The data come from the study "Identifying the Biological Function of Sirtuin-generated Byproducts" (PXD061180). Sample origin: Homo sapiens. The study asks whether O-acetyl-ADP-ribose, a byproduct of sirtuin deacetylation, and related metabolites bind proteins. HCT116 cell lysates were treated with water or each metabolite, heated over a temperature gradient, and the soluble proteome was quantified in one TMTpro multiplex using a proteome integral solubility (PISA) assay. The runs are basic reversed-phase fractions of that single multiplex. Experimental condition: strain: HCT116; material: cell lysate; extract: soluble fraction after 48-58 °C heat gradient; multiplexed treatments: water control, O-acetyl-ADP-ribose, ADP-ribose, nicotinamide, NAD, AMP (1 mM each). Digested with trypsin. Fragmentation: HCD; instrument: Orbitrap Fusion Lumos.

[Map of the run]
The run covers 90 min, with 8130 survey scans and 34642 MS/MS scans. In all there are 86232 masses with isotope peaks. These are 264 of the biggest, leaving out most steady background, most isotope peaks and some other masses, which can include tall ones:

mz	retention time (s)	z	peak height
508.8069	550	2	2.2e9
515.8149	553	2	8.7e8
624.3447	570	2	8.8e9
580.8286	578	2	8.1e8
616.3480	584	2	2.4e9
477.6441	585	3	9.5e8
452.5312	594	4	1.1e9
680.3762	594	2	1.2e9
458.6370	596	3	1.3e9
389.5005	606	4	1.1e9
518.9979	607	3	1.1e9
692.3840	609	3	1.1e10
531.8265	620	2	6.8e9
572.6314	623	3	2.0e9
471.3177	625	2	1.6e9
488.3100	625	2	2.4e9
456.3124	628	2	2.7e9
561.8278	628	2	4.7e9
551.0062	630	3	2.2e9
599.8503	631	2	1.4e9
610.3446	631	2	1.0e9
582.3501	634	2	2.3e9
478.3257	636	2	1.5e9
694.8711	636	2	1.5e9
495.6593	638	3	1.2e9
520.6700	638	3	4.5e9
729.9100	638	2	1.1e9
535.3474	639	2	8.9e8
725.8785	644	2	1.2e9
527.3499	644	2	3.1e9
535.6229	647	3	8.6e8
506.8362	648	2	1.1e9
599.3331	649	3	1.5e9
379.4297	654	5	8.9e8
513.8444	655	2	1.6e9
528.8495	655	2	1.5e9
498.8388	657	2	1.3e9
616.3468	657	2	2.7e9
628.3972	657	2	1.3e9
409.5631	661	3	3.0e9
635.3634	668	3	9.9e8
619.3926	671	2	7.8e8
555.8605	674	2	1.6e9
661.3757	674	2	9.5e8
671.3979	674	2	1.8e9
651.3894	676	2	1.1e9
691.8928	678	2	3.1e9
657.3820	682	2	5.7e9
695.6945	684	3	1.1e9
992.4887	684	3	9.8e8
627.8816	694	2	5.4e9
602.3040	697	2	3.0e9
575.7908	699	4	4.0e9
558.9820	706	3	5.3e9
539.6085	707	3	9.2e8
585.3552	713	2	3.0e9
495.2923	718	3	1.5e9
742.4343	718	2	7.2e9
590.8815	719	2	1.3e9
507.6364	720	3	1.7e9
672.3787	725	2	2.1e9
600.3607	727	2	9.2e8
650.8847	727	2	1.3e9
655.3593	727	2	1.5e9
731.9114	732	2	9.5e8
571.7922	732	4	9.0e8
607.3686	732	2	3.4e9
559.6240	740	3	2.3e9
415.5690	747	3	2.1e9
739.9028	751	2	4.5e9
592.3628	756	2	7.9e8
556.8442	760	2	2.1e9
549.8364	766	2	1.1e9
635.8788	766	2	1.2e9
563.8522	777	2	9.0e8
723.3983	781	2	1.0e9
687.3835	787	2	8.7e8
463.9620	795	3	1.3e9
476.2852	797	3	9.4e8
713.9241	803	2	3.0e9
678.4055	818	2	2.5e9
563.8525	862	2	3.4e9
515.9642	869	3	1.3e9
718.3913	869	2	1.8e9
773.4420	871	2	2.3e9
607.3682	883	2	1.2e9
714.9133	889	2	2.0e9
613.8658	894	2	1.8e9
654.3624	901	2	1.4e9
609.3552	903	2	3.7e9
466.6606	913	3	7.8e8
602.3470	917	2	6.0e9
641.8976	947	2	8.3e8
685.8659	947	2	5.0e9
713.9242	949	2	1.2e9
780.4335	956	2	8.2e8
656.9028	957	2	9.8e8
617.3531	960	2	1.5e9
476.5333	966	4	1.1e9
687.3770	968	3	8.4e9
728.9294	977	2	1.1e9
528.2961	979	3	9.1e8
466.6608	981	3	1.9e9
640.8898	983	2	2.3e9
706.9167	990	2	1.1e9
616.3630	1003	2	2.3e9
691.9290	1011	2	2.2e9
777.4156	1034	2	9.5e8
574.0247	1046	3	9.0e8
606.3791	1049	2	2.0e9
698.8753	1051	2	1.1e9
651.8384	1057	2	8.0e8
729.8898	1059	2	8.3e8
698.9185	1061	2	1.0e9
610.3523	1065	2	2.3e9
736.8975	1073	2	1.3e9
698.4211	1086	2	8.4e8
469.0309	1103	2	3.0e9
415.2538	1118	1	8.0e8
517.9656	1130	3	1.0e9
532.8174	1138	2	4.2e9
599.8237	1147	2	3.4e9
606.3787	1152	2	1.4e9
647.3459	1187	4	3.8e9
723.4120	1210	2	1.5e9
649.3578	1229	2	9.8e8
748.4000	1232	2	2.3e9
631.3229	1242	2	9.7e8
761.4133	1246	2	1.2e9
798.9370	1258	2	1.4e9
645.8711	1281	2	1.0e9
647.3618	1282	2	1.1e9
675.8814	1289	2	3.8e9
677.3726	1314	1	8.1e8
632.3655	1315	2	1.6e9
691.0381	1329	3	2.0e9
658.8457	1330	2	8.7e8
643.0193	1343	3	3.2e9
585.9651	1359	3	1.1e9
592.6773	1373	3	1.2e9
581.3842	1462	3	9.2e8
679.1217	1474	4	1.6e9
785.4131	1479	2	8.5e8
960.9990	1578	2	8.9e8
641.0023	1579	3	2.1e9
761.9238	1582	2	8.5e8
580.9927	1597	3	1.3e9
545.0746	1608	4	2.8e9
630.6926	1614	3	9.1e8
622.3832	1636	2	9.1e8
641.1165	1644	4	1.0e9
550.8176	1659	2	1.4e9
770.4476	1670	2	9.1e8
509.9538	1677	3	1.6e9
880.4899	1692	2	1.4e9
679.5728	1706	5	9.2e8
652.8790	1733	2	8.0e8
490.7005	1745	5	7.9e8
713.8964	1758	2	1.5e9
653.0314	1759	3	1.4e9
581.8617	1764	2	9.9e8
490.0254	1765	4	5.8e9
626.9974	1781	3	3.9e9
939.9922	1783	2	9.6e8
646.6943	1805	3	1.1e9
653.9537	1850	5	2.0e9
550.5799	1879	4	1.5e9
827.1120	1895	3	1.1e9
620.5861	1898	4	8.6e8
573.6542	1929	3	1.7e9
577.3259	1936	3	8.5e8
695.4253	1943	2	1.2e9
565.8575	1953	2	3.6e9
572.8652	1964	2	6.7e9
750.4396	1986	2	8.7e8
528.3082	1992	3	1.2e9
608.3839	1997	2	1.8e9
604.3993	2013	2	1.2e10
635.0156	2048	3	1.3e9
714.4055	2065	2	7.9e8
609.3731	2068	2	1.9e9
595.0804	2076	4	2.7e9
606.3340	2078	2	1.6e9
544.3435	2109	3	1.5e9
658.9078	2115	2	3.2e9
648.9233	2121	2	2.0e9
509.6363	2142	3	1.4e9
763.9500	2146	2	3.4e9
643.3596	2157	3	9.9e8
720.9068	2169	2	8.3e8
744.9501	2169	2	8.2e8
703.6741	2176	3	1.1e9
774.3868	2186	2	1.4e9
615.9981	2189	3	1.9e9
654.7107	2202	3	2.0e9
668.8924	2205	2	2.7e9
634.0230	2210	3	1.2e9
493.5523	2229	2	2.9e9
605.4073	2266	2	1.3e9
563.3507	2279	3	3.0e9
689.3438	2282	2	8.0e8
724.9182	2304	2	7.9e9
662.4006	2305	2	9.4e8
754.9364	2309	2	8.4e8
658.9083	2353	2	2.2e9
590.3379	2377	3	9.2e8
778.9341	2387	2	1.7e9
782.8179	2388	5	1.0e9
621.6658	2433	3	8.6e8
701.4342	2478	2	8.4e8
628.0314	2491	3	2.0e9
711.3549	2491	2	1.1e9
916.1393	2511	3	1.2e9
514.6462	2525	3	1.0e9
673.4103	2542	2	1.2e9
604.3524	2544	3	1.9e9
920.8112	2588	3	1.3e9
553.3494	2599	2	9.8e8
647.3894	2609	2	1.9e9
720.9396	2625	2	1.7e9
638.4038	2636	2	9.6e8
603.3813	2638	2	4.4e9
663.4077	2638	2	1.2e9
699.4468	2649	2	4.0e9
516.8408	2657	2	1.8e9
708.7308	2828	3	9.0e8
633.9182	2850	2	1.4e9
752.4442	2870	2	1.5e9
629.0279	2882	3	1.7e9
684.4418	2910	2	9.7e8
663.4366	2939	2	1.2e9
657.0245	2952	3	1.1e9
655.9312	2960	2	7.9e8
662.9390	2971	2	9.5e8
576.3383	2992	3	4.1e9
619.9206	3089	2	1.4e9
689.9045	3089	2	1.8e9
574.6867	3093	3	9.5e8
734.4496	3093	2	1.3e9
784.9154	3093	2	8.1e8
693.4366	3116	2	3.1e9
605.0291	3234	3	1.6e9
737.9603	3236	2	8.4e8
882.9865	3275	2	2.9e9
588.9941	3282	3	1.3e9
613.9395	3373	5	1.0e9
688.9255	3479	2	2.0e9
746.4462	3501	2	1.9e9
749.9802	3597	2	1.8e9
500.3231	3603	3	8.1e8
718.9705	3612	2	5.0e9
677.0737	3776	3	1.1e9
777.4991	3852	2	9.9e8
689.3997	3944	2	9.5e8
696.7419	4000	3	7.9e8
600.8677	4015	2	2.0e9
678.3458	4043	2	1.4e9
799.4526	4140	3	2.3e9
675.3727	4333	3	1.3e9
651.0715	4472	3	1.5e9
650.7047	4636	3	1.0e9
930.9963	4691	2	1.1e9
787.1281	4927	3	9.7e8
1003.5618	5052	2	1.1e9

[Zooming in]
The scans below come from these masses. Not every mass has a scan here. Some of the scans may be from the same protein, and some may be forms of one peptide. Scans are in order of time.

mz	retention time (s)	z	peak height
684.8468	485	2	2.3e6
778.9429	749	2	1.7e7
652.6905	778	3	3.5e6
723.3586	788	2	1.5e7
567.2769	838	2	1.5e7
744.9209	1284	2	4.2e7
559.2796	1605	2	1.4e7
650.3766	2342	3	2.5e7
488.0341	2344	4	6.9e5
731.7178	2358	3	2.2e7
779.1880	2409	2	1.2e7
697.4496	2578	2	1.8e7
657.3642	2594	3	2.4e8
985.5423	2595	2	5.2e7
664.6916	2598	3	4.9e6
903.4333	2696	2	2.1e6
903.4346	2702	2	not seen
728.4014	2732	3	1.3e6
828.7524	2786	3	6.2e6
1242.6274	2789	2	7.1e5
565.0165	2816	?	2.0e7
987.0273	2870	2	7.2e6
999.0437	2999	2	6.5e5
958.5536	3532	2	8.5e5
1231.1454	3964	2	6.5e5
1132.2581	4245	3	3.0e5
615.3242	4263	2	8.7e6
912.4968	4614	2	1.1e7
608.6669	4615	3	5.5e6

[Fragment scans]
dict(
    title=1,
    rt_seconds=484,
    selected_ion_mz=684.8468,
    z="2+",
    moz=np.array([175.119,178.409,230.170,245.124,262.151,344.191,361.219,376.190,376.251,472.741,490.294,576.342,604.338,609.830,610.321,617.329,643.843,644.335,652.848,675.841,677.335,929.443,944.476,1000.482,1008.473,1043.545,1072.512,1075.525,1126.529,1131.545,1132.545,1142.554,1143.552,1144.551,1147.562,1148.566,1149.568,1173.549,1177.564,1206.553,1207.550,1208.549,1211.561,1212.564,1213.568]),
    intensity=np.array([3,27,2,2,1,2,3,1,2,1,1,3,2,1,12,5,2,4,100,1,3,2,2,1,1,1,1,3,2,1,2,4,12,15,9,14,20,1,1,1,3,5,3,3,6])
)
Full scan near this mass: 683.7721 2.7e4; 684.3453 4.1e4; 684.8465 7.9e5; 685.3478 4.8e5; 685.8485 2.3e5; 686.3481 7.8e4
Peaks accounted for: 175.119 y1, 245.124 y2-NH3, 262.151 y2, 344.191 y3-NH3, 361.219 y3, 376.251 b1, 490.294 b2, 576.342 a3, 604.338 b3, 652.848 parent-CH4SO 2+, 675.841 parent-H2O 2+, 929.443 y8-CH4SO, 944.476 b6-CH4SO, 1008.473 b6, 1043.545 b7-CH4SO
Plausible peptides: {"[+304.2071]-ANNM[+15.9949]QEVSR": "90%"}
From: Mitochondrial disaggregase (CLPB, Q9H078)

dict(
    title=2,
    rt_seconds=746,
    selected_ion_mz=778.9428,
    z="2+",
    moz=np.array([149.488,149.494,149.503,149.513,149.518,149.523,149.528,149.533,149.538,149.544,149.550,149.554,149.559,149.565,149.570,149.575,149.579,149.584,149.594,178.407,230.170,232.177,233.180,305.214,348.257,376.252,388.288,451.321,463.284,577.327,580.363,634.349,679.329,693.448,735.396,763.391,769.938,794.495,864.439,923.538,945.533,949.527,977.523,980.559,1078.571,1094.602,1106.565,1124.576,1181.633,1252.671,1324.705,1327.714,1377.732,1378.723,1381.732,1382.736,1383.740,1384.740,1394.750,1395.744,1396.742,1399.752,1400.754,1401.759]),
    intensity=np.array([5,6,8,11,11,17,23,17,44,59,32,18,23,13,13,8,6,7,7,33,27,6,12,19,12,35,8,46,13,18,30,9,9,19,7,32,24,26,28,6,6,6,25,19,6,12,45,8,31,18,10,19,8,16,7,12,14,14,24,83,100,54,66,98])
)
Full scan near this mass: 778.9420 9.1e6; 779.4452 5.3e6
Peaks accounted for: 305.214 tag ion, 348.257 a1, 376.252 b1, 451.321 y1, 463.284 b2, 577.327 b3, 580.363 y2, 634.349 b4, 693.448 y3, 735.396 a5, 763.391 b5, 769.938 parent-H2O 2+, 794.495 y4, 864.439 b6, 923.538 y5, 949.527 a7, 977.523 b7, 980.559 y6, 1078.571 a8, 1094.602 y7, 1106.565 b8, 1181.633 y8
Plausible peptides: {"[+304.2071]-ASNGETLEK[+304.2071]": "99%"}
From: Migration and invasion enhancer 1 (MIEN1, Q9BRT3)

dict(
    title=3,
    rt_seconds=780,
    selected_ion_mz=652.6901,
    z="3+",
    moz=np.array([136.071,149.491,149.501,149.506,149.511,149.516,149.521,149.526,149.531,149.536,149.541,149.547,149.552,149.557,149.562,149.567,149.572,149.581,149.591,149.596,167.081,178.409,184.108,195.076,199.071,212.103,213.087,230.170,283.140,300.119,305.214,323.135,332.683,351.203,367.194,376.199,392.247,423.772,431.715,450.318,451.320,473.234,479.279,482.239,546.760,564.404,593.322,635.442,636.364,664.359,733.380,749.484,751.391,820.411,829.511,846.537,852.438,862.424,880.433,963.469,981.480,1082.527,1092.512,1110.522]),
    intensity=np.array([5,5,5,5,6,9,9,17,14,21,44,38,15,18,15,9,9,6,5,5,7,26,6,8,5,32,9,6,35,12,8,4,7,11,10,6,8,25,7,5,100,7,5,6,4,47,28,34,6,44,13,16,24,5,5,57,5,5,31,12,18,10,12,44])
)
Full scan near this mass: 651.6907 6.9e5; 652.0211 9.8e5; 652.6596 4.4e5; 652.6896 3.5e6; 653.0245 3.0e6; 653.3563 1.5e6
Peaks accounted for: 184.108 internal-PN-CO, 212.103 internal-PN, 283.140 internal-PNA, 305.214 tag ion, 392.247 b1, 423.772 y5 2+, 451.320 y1, 479.279 b2, 564.404 y2, 593.322 b3, 635.442 y3, 636.364 a4, 664.359 b4, 733.380 b5-H2O, 749.484 y4, 751.391 b5, 829.511 y5-NH3, 846.537 y5, 852.438 a6, 862.424 b6-H2O, 880.433 b6, 963.469 b7-H2O, 981.480 b7, 1082.527 a8, 1092.512 b8-H2O, 1110.522 b8
Plausible peptides: {"[+304.2071]-SSNASETEPNAIK[+304.2071]": "99%"}
From: Probable JmjC domain-containing histone demethylation protein 2C (JMJD1C, Q15652)

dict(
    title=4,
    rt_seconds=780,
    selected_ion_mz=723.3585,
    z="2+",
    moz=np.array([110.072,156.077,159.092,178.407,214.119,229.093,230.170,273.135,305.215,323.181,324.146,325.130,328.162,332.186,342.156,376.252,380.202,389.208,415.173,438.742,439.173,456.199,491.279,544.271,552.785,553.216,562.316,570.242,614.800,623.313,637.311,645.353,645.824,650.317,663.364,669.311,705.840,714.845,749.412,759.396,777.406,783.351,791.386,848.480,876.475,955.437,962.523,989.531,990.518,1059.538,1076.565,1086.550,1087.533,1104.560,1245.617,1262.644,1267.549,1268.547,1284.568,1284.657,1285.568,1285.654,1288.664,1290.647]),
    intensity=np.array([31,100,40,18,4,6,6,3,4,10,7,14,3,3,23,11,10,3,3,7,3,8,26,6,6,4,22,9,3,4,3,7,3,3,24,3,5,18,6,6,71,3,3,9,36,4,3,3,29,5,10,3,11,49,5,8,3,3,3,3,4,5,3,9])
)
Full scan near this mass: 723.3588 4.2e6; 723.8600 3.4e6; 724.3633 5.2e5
Peaks accounted for: 110.072 imm(H), 156.077 y1, 159.092 imm(W), 214.119 internal-NV, 229.093 internal-NN, 305.215 tag ion, 324.146 y2-H2O, 328.162 internal-NVN, 342.156 y2, 376.252 b1, 415.173 internal-NNW, 439.173 y3-NH3, 456.199 y3, 491.279 b2, 553.216 y4-NH3, 562.316 b3, 570.242 y4, 645.353 b4-H2O, 663.364 b4, 669.311 y5, 714.845 parent-NH3 2+, 749.412 a5, 759.396 b5-H2O, 777.406 b5, 783.351 y6, 848.480 a6, 876.475 b6, 955.437 y8, 962.523 a7, 990.518 b7, 1076.565 a8, 1086.550 b8-H2O, 1087.533 b8-NH3, 1104.560 b8, 1262.644 a9, 1290.647 b9
Plausible peptides: {"[+304.2071]-ADATNVNNWH": "99%"}
From: Activator of 90 kDa heat shock protein ATPase homolog 1 (AHSA1, O95433)

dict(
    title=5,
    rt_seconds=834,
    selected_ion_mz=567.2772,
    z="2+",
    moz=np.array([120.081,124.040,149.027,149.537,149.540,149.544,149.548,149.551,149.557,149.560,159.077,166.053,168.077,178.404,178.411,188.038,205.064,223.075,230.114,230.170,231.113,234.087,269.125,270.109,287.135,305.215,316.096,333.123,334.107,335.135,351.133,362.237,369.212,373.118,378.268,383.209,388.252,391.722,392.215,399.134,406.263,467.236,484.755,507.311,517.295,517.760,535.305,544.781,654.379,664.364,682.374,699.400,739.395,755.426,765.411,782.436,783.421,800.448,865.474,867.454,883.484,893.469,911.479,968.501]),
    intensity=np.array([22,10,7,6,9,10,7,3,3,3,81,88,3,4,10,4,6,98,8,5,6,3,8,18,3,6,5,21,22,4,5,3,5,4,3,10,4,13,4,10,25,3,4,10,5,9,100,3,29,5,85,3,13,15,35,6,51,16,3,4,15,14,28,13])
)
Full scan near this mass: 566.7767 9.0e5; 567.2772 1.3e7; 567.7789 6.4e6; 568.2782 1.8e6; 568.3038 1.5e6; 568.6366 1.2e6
Peaks accounted for: 120.081 imm(F), 159.077 y2-CH4SO, 166.053 y1, 205.064 y2-H2O, 223.075 y2, 230.114 internal-TQ, 287.135 y3-CH4SO, 305.215 tag ion, 333.123 y3-H2O, 334.107 y3-NH3, 351.133 y3, 378.268 a1, 406.263 b1, 507.311 a2, 517.295 b2-H2O, 535.305 b2, 654.379 a3, 664.364 b3-H2O, 682.374 b3, 755.426 a4, 765.411 b4-H2O, 783.421 b4, 883.484 a5, 893.469 b5-H2O, 911.479 b5, 968.501 b6
Plausible peptides: {"[+304.2071]-TEFTQGM[+15.9949]": "99%"}
From: Activator of 90 kDa heat shock protein ATPase homolog 1 (AHSA1, O95433)

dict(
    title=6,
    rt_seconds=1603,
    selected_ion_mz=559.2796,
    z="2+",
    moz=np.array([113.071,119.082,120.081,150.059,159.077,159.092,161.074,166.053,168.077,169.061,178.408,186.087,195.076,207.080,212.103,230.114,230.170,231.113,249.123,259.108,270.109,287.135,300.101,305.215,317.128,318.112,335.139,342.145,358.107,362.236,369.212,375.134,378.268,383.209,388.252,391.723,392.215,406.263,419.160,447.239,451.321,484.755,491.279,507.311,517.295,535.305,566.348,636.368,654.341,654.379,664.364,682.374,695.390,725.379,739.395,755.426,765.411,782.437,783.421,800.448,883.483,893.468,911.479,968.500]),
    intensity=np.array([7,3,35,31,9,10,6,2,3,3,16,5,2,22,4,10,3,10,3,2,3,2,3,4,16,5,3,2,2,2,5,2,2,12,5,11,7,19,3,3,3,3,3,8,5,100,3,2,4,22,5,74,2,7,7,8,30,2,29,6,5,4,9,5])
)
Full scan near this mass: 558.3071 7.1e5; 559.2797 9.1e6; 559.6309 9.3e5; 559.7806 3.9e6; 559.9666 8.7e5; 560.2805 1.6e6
Compared with scan 5, this peptide measures about 16.00 Da lighter. The peaks in common include that scan's b1, b2, b3, b4, b5 and b6. Moved by the same mass: scan 5's y1 to 150.059, y2 to 207.080, y3 to 335.139.
Peaks accounted for: 120.081 imm(F), 150.059 y1, 186.087 internal-QG, 207.080 y2, 212.103 internal-TQ-H2O, 230.114 internal-TQ, 231.113 internal-FT-H2O, 249.123 internal-FT, 287.135 internal-TQG, 305.215 tag ion, 317.128 y3-H2O, 318.112 y3-NH3, 335.139 y3, 378.268 a1, 406.263 b1, 419.160 y4-NH3, 507.311 a2, 517.295 b2-H2O, 535.305 b2, 654.379 a3, 664.364 b3-H2O, 682.374 b3, 755.426 a4, 765.411 b4-H2O, 783.421 b4, 883.483 a5, 893.468 b5-H2O, 911.479 b5, 968.500 b6
Plausible peptides: {"[+304.2071]-TEFTQGM": "99%"}
From: Activator of 90 kDa heat shock protein ATPase homolog 1 (AHSA1, O95433)

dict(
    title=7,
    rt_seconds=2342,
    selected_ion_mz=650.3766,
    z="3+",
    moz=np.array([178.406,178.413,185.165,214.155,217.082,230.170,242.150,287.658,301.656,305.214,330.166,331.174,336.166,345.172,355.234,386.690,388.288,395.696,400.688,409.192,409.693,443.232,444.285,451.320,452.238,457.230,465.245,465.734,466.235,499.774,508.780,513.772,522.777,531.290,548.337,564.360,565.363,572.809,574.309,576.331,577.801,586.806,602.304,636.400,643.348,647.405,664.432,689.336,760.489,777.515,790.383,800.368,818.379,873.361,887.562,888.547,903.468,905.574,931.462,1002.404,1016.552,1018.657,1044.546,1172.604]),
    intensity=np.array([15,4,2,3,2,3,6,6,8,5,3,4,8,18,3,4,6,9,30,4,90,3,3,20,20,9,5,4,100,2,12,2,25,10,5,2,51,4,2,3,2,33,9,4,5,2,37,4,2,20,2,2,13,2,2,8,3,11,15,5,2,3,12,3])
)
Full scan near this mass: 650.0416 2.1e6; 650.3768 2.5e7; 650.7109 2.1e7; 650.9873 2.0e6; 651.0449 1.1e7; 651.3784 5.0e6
Peaks accounted for: 214.155 internal-IQ-CO, 217.082 internal-SE, 242.150 internal-IQ, 301.656 b2 2+, 305.214 tag ion, 330.166 internal-SEL, 336.166 b3-H2O 2+, 345.172 b3 2+, 355.234 internal-LIQ, 400.688 b4-H2O 2+, 409.693 b4 2+, 451.320 y1, 457.230 b5-H2O 2+, 465.245 b1, 466.235 b5 2+, 513.772 b6-H2O 2+, 522.777 b6 2+, 548.337 y2-NH3, 565.363 y2, 574.309 a2, 577.801 b7-H2O 2+, 586.806 b7 2+, 602.304 b2, 643.348 b8 2+, 647.405 y3-NH3, 664.432 y3, 689.336 b3, 760.489 y4-NH3, 777.515 y4, 790.383 a4, 800.368 b4-H2O, 818.379 b4, 888.547 y5-NH3, 903.468 a5, 905.574 y5, 931.462 b5, 1016.552 a6, 1018.657 y6, 1044.546 b6, 1172.604 b7
Plausible peptides: {"[+304.2071]-C[+57.0215]HSELIQLVNK[+304.2071]": "99%"}
From: Mitochondrial disaggregase (CLPB, Q9H078)

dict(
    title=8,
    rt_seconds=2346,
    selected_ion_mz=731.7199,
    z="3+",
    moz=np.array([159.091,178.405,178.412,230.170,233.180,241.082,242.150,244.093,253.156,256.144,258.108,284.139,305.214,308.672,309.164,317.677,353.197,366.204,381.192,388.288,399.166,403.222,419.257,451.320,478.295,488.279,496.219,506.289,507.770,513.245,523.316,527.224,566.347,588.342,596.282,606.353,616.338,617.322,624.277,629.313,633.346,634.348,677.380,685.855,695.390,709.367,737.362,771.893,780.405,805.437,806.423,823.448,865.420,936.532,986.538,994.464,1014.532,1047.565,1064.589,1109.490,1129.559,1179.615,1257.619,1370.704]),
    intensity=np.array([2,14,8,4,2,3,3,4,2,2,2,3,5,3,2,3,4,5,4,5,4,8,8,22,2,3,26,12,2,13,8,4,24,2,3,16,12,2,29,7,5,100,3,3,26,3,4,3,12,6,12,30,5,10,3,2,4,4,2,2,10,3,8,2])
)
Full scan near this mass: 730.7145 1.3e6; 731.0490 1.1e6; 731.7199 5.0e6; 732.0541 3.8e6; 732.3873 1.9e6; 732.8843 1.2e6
Peaks accounted for: 159.091 imm(W), 242.150 internal-QI, 244.093 internal-DQ, 256.144 internal-PW-CO, 258.108 internal-QE, 284.139 internal-PW, 305.214 tag ion, 381.192 internal-PPW, 399.166 internal-PWD, 403.222 y4-H2O 2+, 419.257 b1, 451.320 y1, 478.295 a2, 488.279 b2-H2O, 496.219 internal-PPWD, 506.289 b2, 527.224 internal-PWDQ, 566.347 y2, 606.353 a3, 616.338 b3-H2O, 617.322 b3-NH3, 624.277 internal-PPWDQ, 634.348 b3, 677.380 y3-H2O, 695.390 y3, 737.362 internal-PPWDQI, 771.893 y10-NH3 2+, 780.405 y10 2+, 805.437 y4-H2O, 806.423 y4-NH3, 823.448 y4, 936.532 y5, 986.538 a6, 1014.532 b6, 1047.565 y6-NH3, 1064.589 y6, 1129.559 b7, 1179.615 y7, 1257.619 b8, 1370.704 b9
Plausible peptides: {"[+304.2071]-NSQPPWDQIQEDK[+304.2071]": "99%"}
From: Probable JmjC domain-containing histone demethylation protein 2C (JMJD1C, Q15652)

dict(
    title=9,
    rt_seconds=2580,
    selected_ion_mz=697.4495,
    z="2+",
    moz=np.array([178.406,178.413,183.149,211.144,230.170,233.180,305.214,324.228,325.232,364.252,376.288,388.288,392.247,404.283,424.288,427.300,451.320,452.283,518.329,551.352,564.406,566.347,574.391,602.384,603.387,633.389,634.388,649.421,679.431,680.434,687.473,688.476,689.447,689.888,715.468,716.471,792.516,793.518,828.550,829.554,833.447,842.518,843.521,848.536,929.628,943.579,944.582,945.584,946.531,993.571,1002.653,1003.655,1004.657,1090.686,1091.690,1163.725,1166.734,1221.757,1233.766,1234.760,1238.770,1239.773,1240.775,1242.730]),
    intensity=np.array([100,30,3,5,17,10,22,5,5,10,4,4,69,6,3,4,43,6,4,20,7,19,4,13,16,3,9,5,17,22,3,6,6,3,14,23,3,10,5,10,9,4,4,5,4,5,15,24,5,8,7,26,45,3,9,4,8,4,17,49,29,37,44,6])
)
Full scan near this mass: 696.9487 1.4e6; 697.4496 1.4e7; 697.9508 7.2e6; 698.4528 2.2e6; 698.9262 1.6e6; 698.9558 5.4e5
Peaks accounted for: 305.214 tag ion, 324.228 internal-PLI, 364.252 a1, 392.247 b1, 451.320 y1, 566.347 y2, 574.391 a3, 602.384 b3, 679.431 y3, 687.473 a4, 715.468 b4, 792.516 y4, 828.550 b5, 943.579 b6, 1002.653 y6
Plausible peptides: {"[+304.2071]-SPLIIDK[+304.2071]": "95%"}
From: Probable JmjC domain-containing histone demethylation protein 2C (JMJD1C, Q15652)

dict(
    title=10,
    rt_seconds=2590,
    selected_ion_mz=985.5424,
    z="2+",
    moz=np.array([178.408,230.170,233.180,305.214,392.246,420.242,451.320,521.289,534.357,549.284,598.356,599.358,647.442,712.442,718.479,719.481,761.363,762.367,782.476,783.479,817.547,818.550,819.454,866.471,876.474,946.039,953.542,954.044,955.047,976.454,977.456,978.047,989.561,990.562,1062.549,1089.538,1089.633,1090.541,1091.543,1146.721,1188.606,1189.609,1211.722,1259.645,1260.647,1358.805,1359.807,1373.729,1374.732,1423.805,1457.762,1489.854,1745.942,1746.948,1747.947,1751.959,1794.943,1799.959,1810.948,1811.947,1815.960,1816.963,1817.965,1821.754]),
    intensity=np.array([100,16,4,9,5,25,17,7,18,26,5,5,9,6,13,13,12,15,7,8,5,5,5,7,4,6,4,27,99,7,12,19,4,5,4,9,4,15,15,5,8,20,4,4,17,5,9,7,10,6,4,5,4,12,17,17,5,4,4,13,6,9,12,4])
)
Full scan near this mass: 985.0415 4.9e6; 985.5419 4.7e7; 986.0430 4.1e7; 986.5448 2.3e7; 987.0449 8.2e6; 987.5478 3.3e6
Peaks accounted for: 305.214 tag ion, 392.246 a1, 420.242 b1, 451.320 y1, 521.289 a2, 534.357 y2-CH4SO, 549.284 b2, 598.356 y2, 647.442 y3-CH4SO, 718.479 y4-CH4SO, 761.363 b4, 782.476 y4, 817.547 y5-CH4SO, 953.542 parent-CH4SO 2+, 976.454 b6, 1089.538 b7, 1188.606 b8, 1259.645 b9
Plausible peptides: {"[+304.2071]-DEPDTNLVALM[+15.9949]K[+304.2071]": "99%"}
From: Activator of 90 kDa heat shock protein ATPase homolog 1 (AHSA1, O95433)

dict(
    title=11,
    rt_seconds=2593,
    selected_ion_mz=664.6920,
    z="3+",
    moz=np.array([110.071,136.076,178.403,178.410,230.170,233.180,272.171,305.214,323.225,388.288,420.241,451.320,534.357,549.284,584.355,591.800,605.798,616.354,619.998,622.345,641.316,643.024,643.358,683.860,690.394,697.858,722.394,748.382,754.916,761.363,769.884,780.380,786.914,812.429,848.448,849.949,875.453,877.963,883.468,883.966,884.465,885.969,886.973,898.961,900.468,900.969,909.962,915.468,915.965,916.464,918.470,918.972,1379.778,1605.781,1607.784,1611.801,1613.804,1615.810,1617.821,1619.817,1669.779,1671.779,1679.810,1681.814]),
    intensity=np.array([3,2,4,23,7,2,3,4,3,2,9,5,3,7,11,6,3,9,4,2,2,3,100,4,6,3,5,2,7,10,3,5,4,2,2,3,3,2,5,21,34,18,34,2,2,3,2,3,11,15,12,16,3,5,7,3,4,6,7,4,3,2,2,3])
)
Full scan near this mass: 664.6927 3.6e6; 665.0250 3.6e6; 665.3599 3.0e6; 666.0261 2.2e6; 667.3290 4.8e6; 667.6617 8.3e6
Peaks accounted for: none
Plausible peptides: unknown

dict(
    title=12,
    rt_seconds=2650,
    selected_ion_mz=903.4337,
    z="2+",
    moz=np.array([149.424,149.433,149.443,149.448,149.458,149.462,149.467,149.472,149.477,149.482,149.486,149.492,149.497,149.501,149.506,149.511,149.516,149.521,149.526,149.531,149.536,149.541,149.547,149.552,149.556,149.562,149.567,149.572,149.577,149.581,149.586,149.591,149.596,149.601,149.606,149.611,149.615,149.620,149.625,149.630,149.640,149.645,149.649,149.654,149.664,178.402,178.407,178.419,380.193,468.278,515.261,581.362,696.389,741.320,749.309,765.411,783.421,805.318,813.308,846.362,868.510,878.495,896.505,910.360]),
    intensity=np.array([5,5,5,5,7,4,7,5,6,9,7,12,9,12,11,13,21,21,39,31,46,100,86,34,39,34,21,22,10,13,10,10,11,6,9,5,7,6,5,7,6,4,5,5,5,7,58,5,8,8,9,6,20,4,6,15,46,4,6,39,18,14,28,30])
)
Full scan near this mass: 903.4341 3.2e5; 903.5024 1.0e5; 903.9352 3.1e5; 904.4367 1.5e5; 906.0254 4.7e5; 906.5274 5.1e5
Peaks accounted for: 468.278 b1, 581.362 b2, 696.389 b3, 749.309 y7-CH4SO, 765.411 b4-H2O, 783.421 b4, 813.308 y7, 846.362 y8-CH4SO, 868.510 a5, 878.495 b5-H2O, 896.505 b5, 910.360 y8
Plausible peptides: {"[+304.2071]-YLDSIPPGQYM[+15.9949]DS": "65%", "[+304.2071]-YLDSIPP[+15.9949]GQYMDS": "30%"}
The site of the modification is ambiguous.
From: Cyclin-dependent kinase 1 (CDK1, P06493)

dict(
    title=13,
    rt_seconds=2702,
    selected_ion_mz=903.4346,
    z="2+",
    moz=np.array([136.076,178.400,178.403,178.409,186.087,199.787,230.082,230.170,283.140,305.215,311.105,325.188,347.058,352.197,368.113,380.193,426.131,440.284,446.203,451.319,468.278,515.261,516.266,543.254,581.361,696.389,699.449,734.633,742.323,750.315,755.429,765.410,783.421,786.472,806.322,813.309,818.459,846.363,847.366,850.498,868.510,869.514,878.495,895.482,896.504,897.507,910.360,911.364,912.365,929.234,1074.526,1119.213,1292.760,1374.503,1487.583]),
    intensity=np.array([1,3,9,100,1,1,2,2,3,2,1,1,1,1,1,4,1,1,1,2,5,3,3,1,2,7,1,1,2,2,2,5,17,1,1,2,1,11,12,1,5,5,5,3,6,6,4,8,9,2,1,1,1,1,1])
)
Peaks accounted for: 136.076 imm(Y), 283.140 internal-PGQ, 305.215 tag ion, 368.113 y3, 380.193 internal-PPGQ, 426.131 internal-YM[+15.9949]D, 440.284 a1, 446.203 internal-PGQY, 468.278 b1, 543.254 internal-PPGQY, 581.361 b2, 696.389 b3, 755.429 a4, 765.410 b4-H2O, 783.421 b4, 813.309 y7, 846.363 y8-CH4SO, 868.510 a5, 869.514 a5 13C, 878.495 b5-H2O, 896.504 b5, 897.507 b5 13C, 910.360 y8
Plausible peptides: {"[+304.2071]-YLDSIPPGQYM[+15.9949]DS": "95%"}
From: Cyclin-dependent kinase 1 (CDK1, P06493)

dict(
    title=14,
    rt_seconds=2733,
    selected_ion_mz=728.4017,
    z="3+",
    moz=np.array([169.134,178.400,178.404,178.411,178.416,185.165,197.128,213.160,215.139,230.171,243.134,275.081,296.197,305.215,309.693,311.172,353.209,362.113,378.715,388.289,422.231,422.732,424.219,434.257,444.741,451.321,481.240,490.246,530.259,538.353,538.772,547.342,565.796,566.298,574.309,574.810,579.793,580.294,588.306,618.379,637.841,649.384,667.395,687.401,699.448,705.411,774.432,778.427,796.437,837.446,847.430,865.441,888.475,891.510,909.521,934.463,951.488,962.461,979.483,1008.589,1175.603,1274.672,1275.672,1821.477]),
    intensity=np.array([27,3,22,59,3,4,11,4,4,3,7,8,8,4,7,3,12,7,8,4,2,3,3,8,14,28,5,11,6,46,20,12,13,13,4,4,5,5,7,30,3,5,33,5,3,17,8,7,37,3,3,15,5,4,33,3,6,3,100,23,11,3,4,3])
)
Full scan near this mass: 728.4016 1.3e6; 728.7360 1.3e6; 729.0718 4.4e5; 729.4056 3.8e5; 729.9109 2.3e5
Peaks accounted for: 169.134 internal-PV-CO, 185.165 internal-VL-CO, 197.128 internal-PV, 213.160 internal-VL, 215.139 internal-LE-CO, 243.134 internal-LE, 275.081 internal-C[+57.0215]N, 296.197 internal-PVV, 305.215 tag ion, 311.172 internal-NPV, 362.113 internal-SC[+57.0215]N, 434.257 b1, 451.321 y1, 538.353 y2, 547.342 b2, 618.379 b3, 649.384 y3-H2O, 667.395 y3, 687.401 b4-H2O, 705.411 b4, 778.427 y4-H2O, 796.437 y4, 837.446 a5, 847.430 b5-H2O, 865.441 b5, 891.510 y5-H2O, 909.521 y5, 951.488 a6, 962.461 b6-NH3, 979.483 b6, 1008.589 y6, 1175.603 b8, 1274.672 b9, 1275.672 b9 13C
Plausible peptides: {"[+304.2071]-ELASC[+57.0215]NPVVLEESK[+304.2071]": "99%"}
From: Chromodomain Y-like protein (CDYL, Q9Y232)

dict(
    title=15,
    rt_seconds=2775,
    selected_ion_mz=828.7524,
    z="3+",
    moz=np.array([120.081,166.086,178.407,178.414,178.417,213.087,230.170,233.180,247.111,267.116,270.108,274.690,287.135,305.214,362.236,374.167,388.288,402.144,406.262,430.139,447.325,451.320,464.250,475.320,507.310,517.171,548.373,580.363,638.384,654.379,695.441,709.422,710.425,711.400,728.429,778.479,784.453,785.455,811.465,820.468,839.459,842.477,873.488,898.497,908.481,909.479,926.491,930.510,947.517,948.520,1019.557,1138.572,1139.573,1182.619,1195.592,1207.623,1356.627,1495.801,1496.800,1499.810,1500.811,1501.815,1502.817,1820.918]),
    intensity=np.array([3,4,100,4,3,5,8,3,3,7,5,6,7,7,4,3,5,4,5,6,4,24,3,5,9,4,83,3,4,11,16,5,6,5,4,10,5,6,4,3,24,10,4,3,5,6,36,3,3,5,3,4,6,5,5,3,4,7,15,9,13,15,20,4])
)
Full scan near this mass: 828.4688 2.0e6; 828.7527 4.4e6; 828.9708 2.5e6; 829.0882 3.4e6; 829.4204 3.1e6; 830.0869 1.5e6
Peaks accounted for: 120.081 imm(F), 213.087 internal-PD, 247.111 internal-VM[+15.9949], 270.108 internal-PDG, 274.690 y2 2+, 305.214 tag ion, 406.262 b1, 430.139 internal-PDGC[+57.0215], 451.320 y1, 507.310 b2, 517.171 internal-PDGC[+57.0215]S, 548.373 y2, 654.379 b3, 695.441 y3, 711.400 b4, 778.479 y4-CH4SO, 811.465 a5, 839.459 b5, 842.477 y4, 898.497 a6, 908.481 b6-H2O, 909.479 b6-H2O 13C, 926.491 b6, 1138.572 b8, 1195.592 b9
Plausible peptides: {"[+304.2071]-TTFGQSPDGC[+57.0215]STVM[+15.9949]FPK[+304.2071]": "99%"}
From: Chromodomain Y-like protein (CDYL, Q9Y232)

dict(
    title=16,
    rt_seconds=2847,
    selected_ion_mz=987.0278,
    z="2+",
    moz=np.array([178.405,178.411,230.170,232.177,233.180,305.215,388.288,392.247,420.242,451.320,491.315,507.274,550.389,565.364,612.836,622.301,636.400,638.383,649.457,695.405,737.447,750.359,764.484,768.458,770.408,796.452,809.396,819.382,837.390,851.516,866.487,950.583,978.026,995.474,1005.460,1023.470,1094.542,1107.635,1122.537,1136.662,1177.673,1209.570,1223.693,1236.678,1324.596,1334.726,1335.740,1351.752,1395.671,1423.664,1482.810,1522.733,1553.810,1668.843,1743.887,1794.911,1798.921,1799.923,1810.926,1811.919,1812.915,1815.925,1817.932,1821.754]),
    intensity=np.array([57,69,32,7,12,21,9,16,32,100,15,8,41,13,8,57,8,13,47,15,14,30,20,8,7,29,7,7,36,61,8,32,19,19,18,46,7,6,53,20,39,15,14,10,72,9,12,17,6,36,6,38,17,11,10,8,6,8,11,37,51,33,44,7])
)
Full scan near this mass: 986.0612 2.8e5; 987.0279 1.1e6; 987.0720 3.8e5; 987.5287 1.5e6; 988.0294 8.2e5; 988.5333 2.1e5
Peaks accounted for: 305.215 tag ion, 392.247 a1, 420.242 b1, 451.320 y1, 507.274 b2, 550.389 y2, 622.301 b3, 649.457 y3, 750.359 b4, 764.484 y4, 809.396 a5, 819.382 b5-H2O, 837.390 b5, 851.516 y5, 950.583 y6, 978.026 parent-H2O 2+, 995.474 a6, 1005.460 b6-H2O, 1023.470 b6, 1094.542 a7, 1122.537 b7, 1136.662 y7, 1209.570 b8, 1223.693 y8, 1324.596 b9, 1334.726 y9-NH3, 1335.740 y9-NH3 13C, 1351.752 y9, 1395.671 a10, 1423.664 b10, 1522.733 b11, 1553.810 y11
Plausible peptides: {"[+304.2071]-DSDQSWVSDVVK[+304.2071]": "99%"}
From: Probable JmjC domain-containing histone demethylation protein 2C (JMJD1C, Q15652)

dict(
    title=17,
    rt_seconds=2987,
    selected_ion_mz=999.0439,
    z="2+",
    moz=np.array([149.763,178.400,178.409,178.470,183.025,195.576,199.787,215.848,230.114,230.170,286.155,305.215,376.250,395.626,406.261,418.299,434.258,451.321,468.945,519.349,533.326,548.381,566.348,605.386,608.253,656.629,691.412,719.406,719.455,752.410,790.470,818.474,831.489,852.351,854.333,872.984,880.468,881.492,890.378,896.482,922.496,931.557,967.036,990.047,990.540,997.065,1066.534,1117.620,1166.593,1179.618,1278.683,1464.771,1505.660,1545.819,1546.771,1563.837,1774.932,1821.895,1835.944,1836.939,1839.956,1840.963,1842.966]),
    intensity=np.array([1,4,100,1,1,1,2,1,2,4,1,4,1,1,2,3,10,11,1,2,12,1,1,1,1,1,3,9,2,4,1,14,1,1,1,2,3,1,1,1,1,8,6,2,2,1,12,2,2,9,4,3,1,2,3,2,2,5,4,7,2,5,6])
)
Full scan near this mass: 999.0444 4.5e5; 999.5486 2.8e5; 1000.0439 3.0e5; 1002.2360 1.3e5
Peaks accounted for: 305.215 tag ion, 406.261 a1, 434.258 b1, 451.321 y1, 533.326 b2, 566.348 y2, 691.412 a3, 719.406 b3, 752.410 y4, 818.474 b4, 880.468 y5, 931.557 b5, 990.047 parent-H2O 2+, 990.540 parent-NH3 2+, 1066.534 y7, 1117.620 b7, 1179.618 y8, 1278.683 y9, 1464.771 y10, 1545.819 y11-H2O, 1546.771 b11, 1563.837 y11
Plausible peptides: {"[+304.2071]-EVWVIGEQGEDK[+304.2071]": "99%"}
From: Ubiquitin-conjugating enzyme E2 variant 3 (UEVLD, Q8IX04)

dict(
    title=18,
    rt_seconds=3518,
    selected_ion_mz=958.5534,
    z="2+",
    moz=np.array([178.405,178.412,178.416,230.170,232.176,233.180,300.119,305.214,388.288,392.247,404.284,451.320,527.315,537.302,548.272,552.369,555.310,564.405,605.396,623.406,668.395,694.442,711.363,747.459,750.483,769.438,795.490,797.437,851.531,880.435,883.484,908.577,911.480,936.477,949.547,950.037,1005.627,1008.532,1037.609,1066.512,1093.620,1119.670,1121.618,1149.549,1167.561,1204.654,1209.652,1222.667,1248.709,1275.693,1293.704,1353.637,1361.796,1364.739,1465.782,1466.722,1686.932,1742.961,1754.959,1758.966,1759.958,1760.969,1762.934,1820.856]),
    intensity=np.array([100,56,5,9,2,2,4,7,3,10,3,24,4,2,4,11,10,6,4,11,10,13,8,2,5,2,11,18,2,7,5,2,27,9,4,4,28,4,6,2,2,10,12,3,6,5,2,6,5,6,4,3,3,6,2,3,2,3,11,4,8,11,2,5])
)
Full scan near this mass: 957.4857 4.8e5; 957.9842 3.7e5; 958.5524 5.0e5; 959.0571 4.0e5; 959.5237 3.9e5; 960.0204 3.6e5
Peaks accounted for: 305.214 tag ion, 392.247 b1, 451.320 y1, 527.315 a2, 537.302 b2-H2O, 552.369 y2, 555.310 b2, 605.396 y3-H2O, 623.406 y3, 668.395 b3, 694.442 y4, 769.438 a4, 795.490 y5, 797.437 b4, 883.484 a5, 908.577 y6, 911.480 b5, 949.547 parent-H2O 2+, 950.037 parent-NH3 2+, 1005.627 y7, 1008.532 b6, 1093.620 a7, 1119.670 y8, 1121.618 b7, 1204.654 b8-H2O, 1222.667 b8, 1248.709 y9, 1275.693 b9-H2O, 1293.704 b9, 1361.796 y10, 1364.739 b10, 1465.782 b11
Plausible peptides: {"[+304.2071]-SYLENPLTAATK[+304.2071]": "99%"}
From: Grainyhead-like protein 2 homolog (GRHL2, Q6ISB3)
Probable second peptide in the scan: [+304.2071]-SSQTGDWTWLK[+304.2071] (2+, m/z 959.02): 564.405 y2, 750.483 y3, 851.531 y4, 880.435 b6, 1037.609 y5, 1066.512 b7, 1167.561 b8, 1209.652 y7, 1353.637 b9, 1466.722 b10

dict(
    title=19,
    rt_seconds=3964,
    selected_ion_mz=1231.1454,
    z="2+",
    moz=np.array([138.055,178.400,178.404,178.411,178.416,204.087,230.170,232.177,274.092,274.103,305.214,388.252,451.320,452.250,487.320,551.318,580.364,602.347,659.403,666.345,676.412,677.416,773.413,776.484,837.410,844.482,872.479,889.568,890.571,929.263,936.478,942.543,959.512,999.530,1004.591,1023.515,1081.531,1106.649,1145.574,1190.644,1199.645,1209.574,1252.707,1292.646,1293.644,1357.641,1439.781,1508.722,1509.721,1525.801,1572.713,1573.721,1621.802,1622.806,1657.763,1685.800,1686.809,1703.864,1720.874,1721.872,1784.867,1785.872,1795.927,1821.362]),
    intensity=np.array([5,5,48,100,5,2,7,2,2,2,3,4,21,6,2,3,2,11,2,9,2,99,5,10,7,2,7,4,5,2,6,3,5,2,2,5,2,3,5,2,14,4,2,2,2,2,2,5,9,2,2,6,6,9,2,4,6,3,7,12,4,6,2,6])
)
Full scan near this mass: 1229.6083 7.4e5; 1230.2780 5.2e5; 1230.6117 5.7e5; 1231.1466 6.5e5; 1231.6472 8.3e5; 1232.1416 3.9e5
Peaks accounted for: 274.103 internal-SGE, 305.214 tag ion, 451.320 y1, 452.250 b1, 487.320 b2-CH4SO, 551.318 b2, 580.364 y2, 602.347 b3-CH4SO, 659.403 y3-H2O, 666.345 b3, 677.416 y3, 773.413 b5-CH4SO, 776.484 y4, 837.410 b5, 872.479 b6-CH4SO, 889.568 y5, 936.478 b6, 959.512 b7-CH4SO, 1004.591 y6, 1023.515 b7, 1145.574 b9-CH4SO, 1209.574 b9, 1252.707 y8, 1292.646 b10-CH4SO, 1293.644 b10-CH4SO 13C, 1508.722 b12-CH4SO, 1525.801 y11, 1572.713 b12, 1621.802 b13-CH4SO, 1622.806 b13-CH4SO 13C, 1685.800 b13, 1686.809 b13 13C, 1720.874 b14-CH4SO, 1721.872 b14-CH4SO 13C, 1784.867 b14, 1785.872 b14 13C, 1795.927 y14
Plausible peptides: {"[+304.2071]-M[+15.9949]VDGNVSGEFTDLVPEK[+304.2071]": "99%"}
From: Activator of 90 kDa heat shock protein ATPase homolog 1 (AHSA1, O95433)

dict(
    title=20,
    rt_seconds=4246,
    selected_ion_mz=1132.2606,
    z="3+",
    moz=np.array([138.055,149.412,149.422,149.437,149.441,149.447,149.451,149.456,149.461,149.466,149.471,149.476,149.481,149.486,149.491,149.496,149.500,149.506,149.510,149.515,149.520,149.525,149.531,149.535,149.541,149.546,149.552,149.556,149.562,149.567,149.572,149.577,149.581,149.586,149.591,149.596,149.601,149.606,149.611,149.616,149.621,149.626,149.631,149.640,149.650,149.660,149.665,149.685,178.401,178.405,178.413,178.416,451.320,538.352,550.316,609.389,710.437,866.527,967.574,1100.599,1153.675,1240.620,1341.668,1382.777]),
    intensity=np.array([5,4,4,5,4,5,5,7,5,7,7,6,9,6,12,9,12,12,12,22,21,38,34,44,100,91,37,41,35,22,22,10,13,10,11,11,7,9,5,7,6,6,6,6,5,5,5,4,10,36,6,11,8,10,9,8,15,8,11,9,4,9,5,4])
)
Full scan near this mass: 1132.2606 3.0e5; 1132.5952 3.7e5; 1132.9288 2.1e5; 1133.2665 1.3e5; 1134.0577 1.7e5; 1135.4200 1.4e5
Peaks accounted for: 451.320 y1, 538.352 y2, 550.316 b3, 609.389 y3, 710.437 y4, 866.527 y6, 967.574 y7, 1153.675 y9, 1240.620 b9, 1341.668 b10, 1382.777 y11
Plausible peptides: {"[+304.2071]-GTSPFM[+15.9949]DALTANGTTNIQTSVTGVTASK[+304.2071]": "90%"}
From: Chromodomain Y-like protein (CDYL, Q9Y232)

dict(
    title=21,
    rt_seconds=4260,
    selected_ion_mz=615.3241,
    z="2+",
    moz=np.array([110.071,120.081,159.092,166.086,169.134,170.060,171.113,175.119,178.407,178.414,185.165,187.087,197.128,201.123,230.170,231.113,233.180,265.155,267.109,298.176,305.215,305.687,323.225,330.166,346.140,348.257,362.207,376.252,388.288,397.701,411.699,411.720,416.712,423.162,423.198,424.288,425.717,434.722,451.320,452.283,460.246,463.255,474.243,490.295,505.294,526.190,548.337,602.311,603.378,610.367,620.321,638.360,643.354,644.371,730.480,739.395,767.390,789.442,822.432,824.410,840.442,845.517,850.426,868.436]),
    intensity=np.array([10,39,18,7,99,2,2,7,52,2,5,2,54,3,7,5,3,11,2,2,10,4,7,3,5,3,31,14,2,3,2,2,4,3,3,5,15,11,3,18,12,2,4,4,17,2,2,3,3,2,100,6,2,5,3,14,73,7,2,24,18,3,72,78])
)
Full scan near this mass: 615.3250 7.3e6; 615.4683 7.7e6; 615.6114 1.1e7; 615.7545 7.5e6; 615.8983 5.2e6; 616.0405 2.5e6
Peaks accounted for: 120.081 imm(F), 166.086 y1, 169.134 internal-PV-CO, 197.128 internal-PV, 265.155 y2, 298.176 internal-TPV, 305.215 tag ion, 348.257 a1, 362.207 y3, 376.252 b1, 463.255 y4, 505.294 b2, 602.311 b3-H2O, 620.321 b3, 739.395 a4, 767.390 b4, 840.442 a5, 850.426 b5-H2O, 868.436 b5
Plausible peptides: {"[+304.2071]-AEDFTPVF": "99%"}
From: Grainyhead-like protein 2 homolog (GRHL2, Q6ISB3)

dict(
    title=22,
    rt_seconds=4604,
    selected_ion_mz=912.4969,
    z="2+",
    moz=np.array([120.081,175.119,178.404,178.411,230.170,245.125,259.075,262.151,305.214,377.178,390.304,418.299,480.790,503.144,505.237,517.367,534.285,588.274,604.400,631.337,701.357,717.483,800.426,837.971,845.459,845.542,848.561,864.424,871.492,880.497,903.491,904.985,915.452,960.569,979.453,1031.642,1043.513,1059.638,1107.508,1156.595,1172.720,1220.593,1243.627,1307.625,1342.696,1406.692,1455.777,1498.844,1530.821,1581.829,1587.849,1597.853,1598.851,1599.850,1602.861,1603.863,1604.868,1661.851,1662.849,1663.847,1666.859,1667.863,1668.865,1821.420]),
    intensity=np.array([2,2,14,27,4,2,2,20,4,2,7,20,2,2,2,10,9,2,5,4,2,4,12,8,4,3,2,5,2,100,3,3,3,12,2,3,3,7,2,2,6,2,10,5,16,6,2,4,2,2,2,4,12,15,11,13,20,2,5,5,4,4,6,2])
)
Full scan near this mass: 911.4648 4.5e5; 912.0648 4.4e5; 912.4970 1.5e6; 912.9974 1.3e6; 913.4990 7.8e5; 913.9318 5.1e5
Peaks accounted for: 175.119 y1, 245.125 y2-NH3, 262.151 y2, 305.214 tag ion, 377.178 y3, 390.304 a1, 418.299 b1, 505.237 y4, 517.367 b2, 588.274 y5-CH4SO, 604.400 b3, 701.357 y6-CH4SO, 717.483 b4, 800.426 y7-CH4SO, 845.542 b5, 864.424 y7, 880.497 parent-CH4SO 2+, 903.491 parent-H2O 2+, 915.452 y8-CH4SO, 960.569 b6, 979.453 y8, 1031.642 a7, 1043.513 y9-CH4SO, 1059.638 b7, 1107.508 y9, 1156.595 y10-CH4SO, 1172.720 b8, 1220.593 y10, 1243.627 y11-CH4SO, 1307.625 y11, 1342.696 y12-CH4SO, 1406.692 y12, 1498.844 b11-CH4SO
Plausible peptides: {"[+304.2071]-IVSLQDVLM[+15.9949]QDSR": "99%"}
From: Cyclin-dependent kinase 1 (CDK1, P06493)

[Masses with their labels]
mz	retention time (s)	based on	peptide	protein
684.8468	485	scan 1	[+304.2071]-ANNM[+15.9949]QEVSR	CLPB
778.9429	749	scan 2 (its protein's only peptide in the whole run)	[+304.2071]-ASNGETLEK[+304.2071]	MIEN1 (rests on one peptide)
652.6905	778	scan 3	[+304.2071]-SSNASETEPNAIK[+304.2071]	JMJD1C
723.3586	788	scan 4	[+304.2071]-ADATNVNNWH	AHSA1
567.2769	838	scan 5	[+304.2071]-TEFTQGM[+15.9949]	AHSA1
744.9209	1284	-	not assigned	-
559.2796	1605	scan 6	[+304.2071]-TEFTQGM	AHSA1
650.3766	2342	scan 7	[+304.2071]-C[+57.0215]HSELIQLVNK[+304.2071]	CLPB
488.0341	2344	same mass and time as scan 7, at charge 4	[+304.2071]-C[+57.0215]HSELIQLVNK[+304.2071]	CLPB
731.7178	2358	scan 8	[+304.2071]-NSQPPWDQIQEDK[+304.2071]	JMJD1C
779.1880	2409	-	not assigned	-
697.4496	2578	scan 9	[+304.2071]-SPLIIDK[+304.2071]	JMJD1C
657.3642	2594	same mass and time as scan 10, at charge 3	[+304.2071]-DEPDTNLVALM[+15.9949]K[+304.2071]	AHSA1
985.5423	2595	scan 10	[+304.2071]-DEPDTNLVALM[+15.9949]K[+304.2071]	AHSA1
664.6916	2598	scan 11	not assigned	-
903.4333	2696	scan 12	[+304.2071]-YLDSIPPGQYM[+15.9949]DS (site uncertain)	CDK1
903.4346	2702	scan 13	[+304.2071]-YLDSIPPGQYM[+15.9949]DS	CDK1
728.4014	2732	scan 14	[+304.2071]-ELASC[+57.0215]NPVVLEESK[+304.2071]	CDYL
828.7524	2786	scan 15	[+304.2071]-TTFGQSPDGC[+57.0215]STVM[+15.9949]FPK[+304.2071]	CDYL
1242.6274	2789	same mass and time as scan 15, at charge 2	[+304.2071]-TTFGQSPDGC[+57.0215]STVM[+15.9949]FPK[+304.2071]	CDYL
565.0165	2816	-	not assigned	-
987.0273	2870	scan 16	[+304.2071]-DSDQSWVSDVVK[+304.2071]	JMJD1C
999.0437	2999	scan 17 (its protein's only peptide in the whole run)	[+304.2071]-EVWVIGEQGEDK[+304.2071]	UEVLD (rests on one peptide)
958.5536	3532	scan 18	[+304.2071]-SYLENPLTAATK[+304.2071]	GRHL2
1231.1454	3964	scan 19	[+304.2071]-M[+15.9949]VDGNVSGEFTDLVPEK[+304.2071]	AHSA1
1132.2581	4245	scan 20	[+304.2071]-GTSPFM[+15.9949]DALTANGTTNIQTSVTGVTASK[+304.2071]	CDYL
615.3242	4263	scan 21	[+304.2071]-AEDFTPVF	GRHL2
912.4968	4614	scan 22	[+304.2071]-IVSLQDVLM[+15.9949]QDSR	CDK1
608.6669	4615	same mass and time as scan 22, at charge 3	[+304.2071]-IVSLQDVLM[+15.9949]QDSR	CDK1

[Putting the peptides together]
- Scans 1 and 7: 2 peptides of Mitochondrial disaggregase (CLPB, Q9H078). These scans cover residues 144-152 and 572-582 of its 707 residues.
- Scans 3, 8, 9 and 16: 4 peptides of Probable JmjC domain-containing histone demethylation protein 2C (JMJD1C, Q15652). These scans cover residues 429-441, 560-571, 701-707 and 1496-1508 of its 2540 residues.
- Scans 4, 5, 6, 10 and 19: 4 peptides of Activator of 90 kDa heat shock protein ATPase homolog 1 (AHSA1, O95433). These scans cover residues 17-26, 126-137, 157-163 and 252-268 of its 338 residues.
- Scans 12, 13 and 22: 2 peptides of Cyclin-dependent kinase 1 (CDK1, P06493). These scans cover residues 63-75 and 90-102 of its 297 residues.
- Scans 14, 15 and 20: 3 peptides of Chromodomain Y-like protein (CDYL, Q9Y232). These scans cover residues 285-312, 476-492 and 539-552 of its 598 residues.
- Scans 18 and 21: 2 peptides of Grainyhead-like protein 2 homolog (GRHL2, Q6ISB3). These scans cover residues 38-49 and 160-167 of its 625 residues.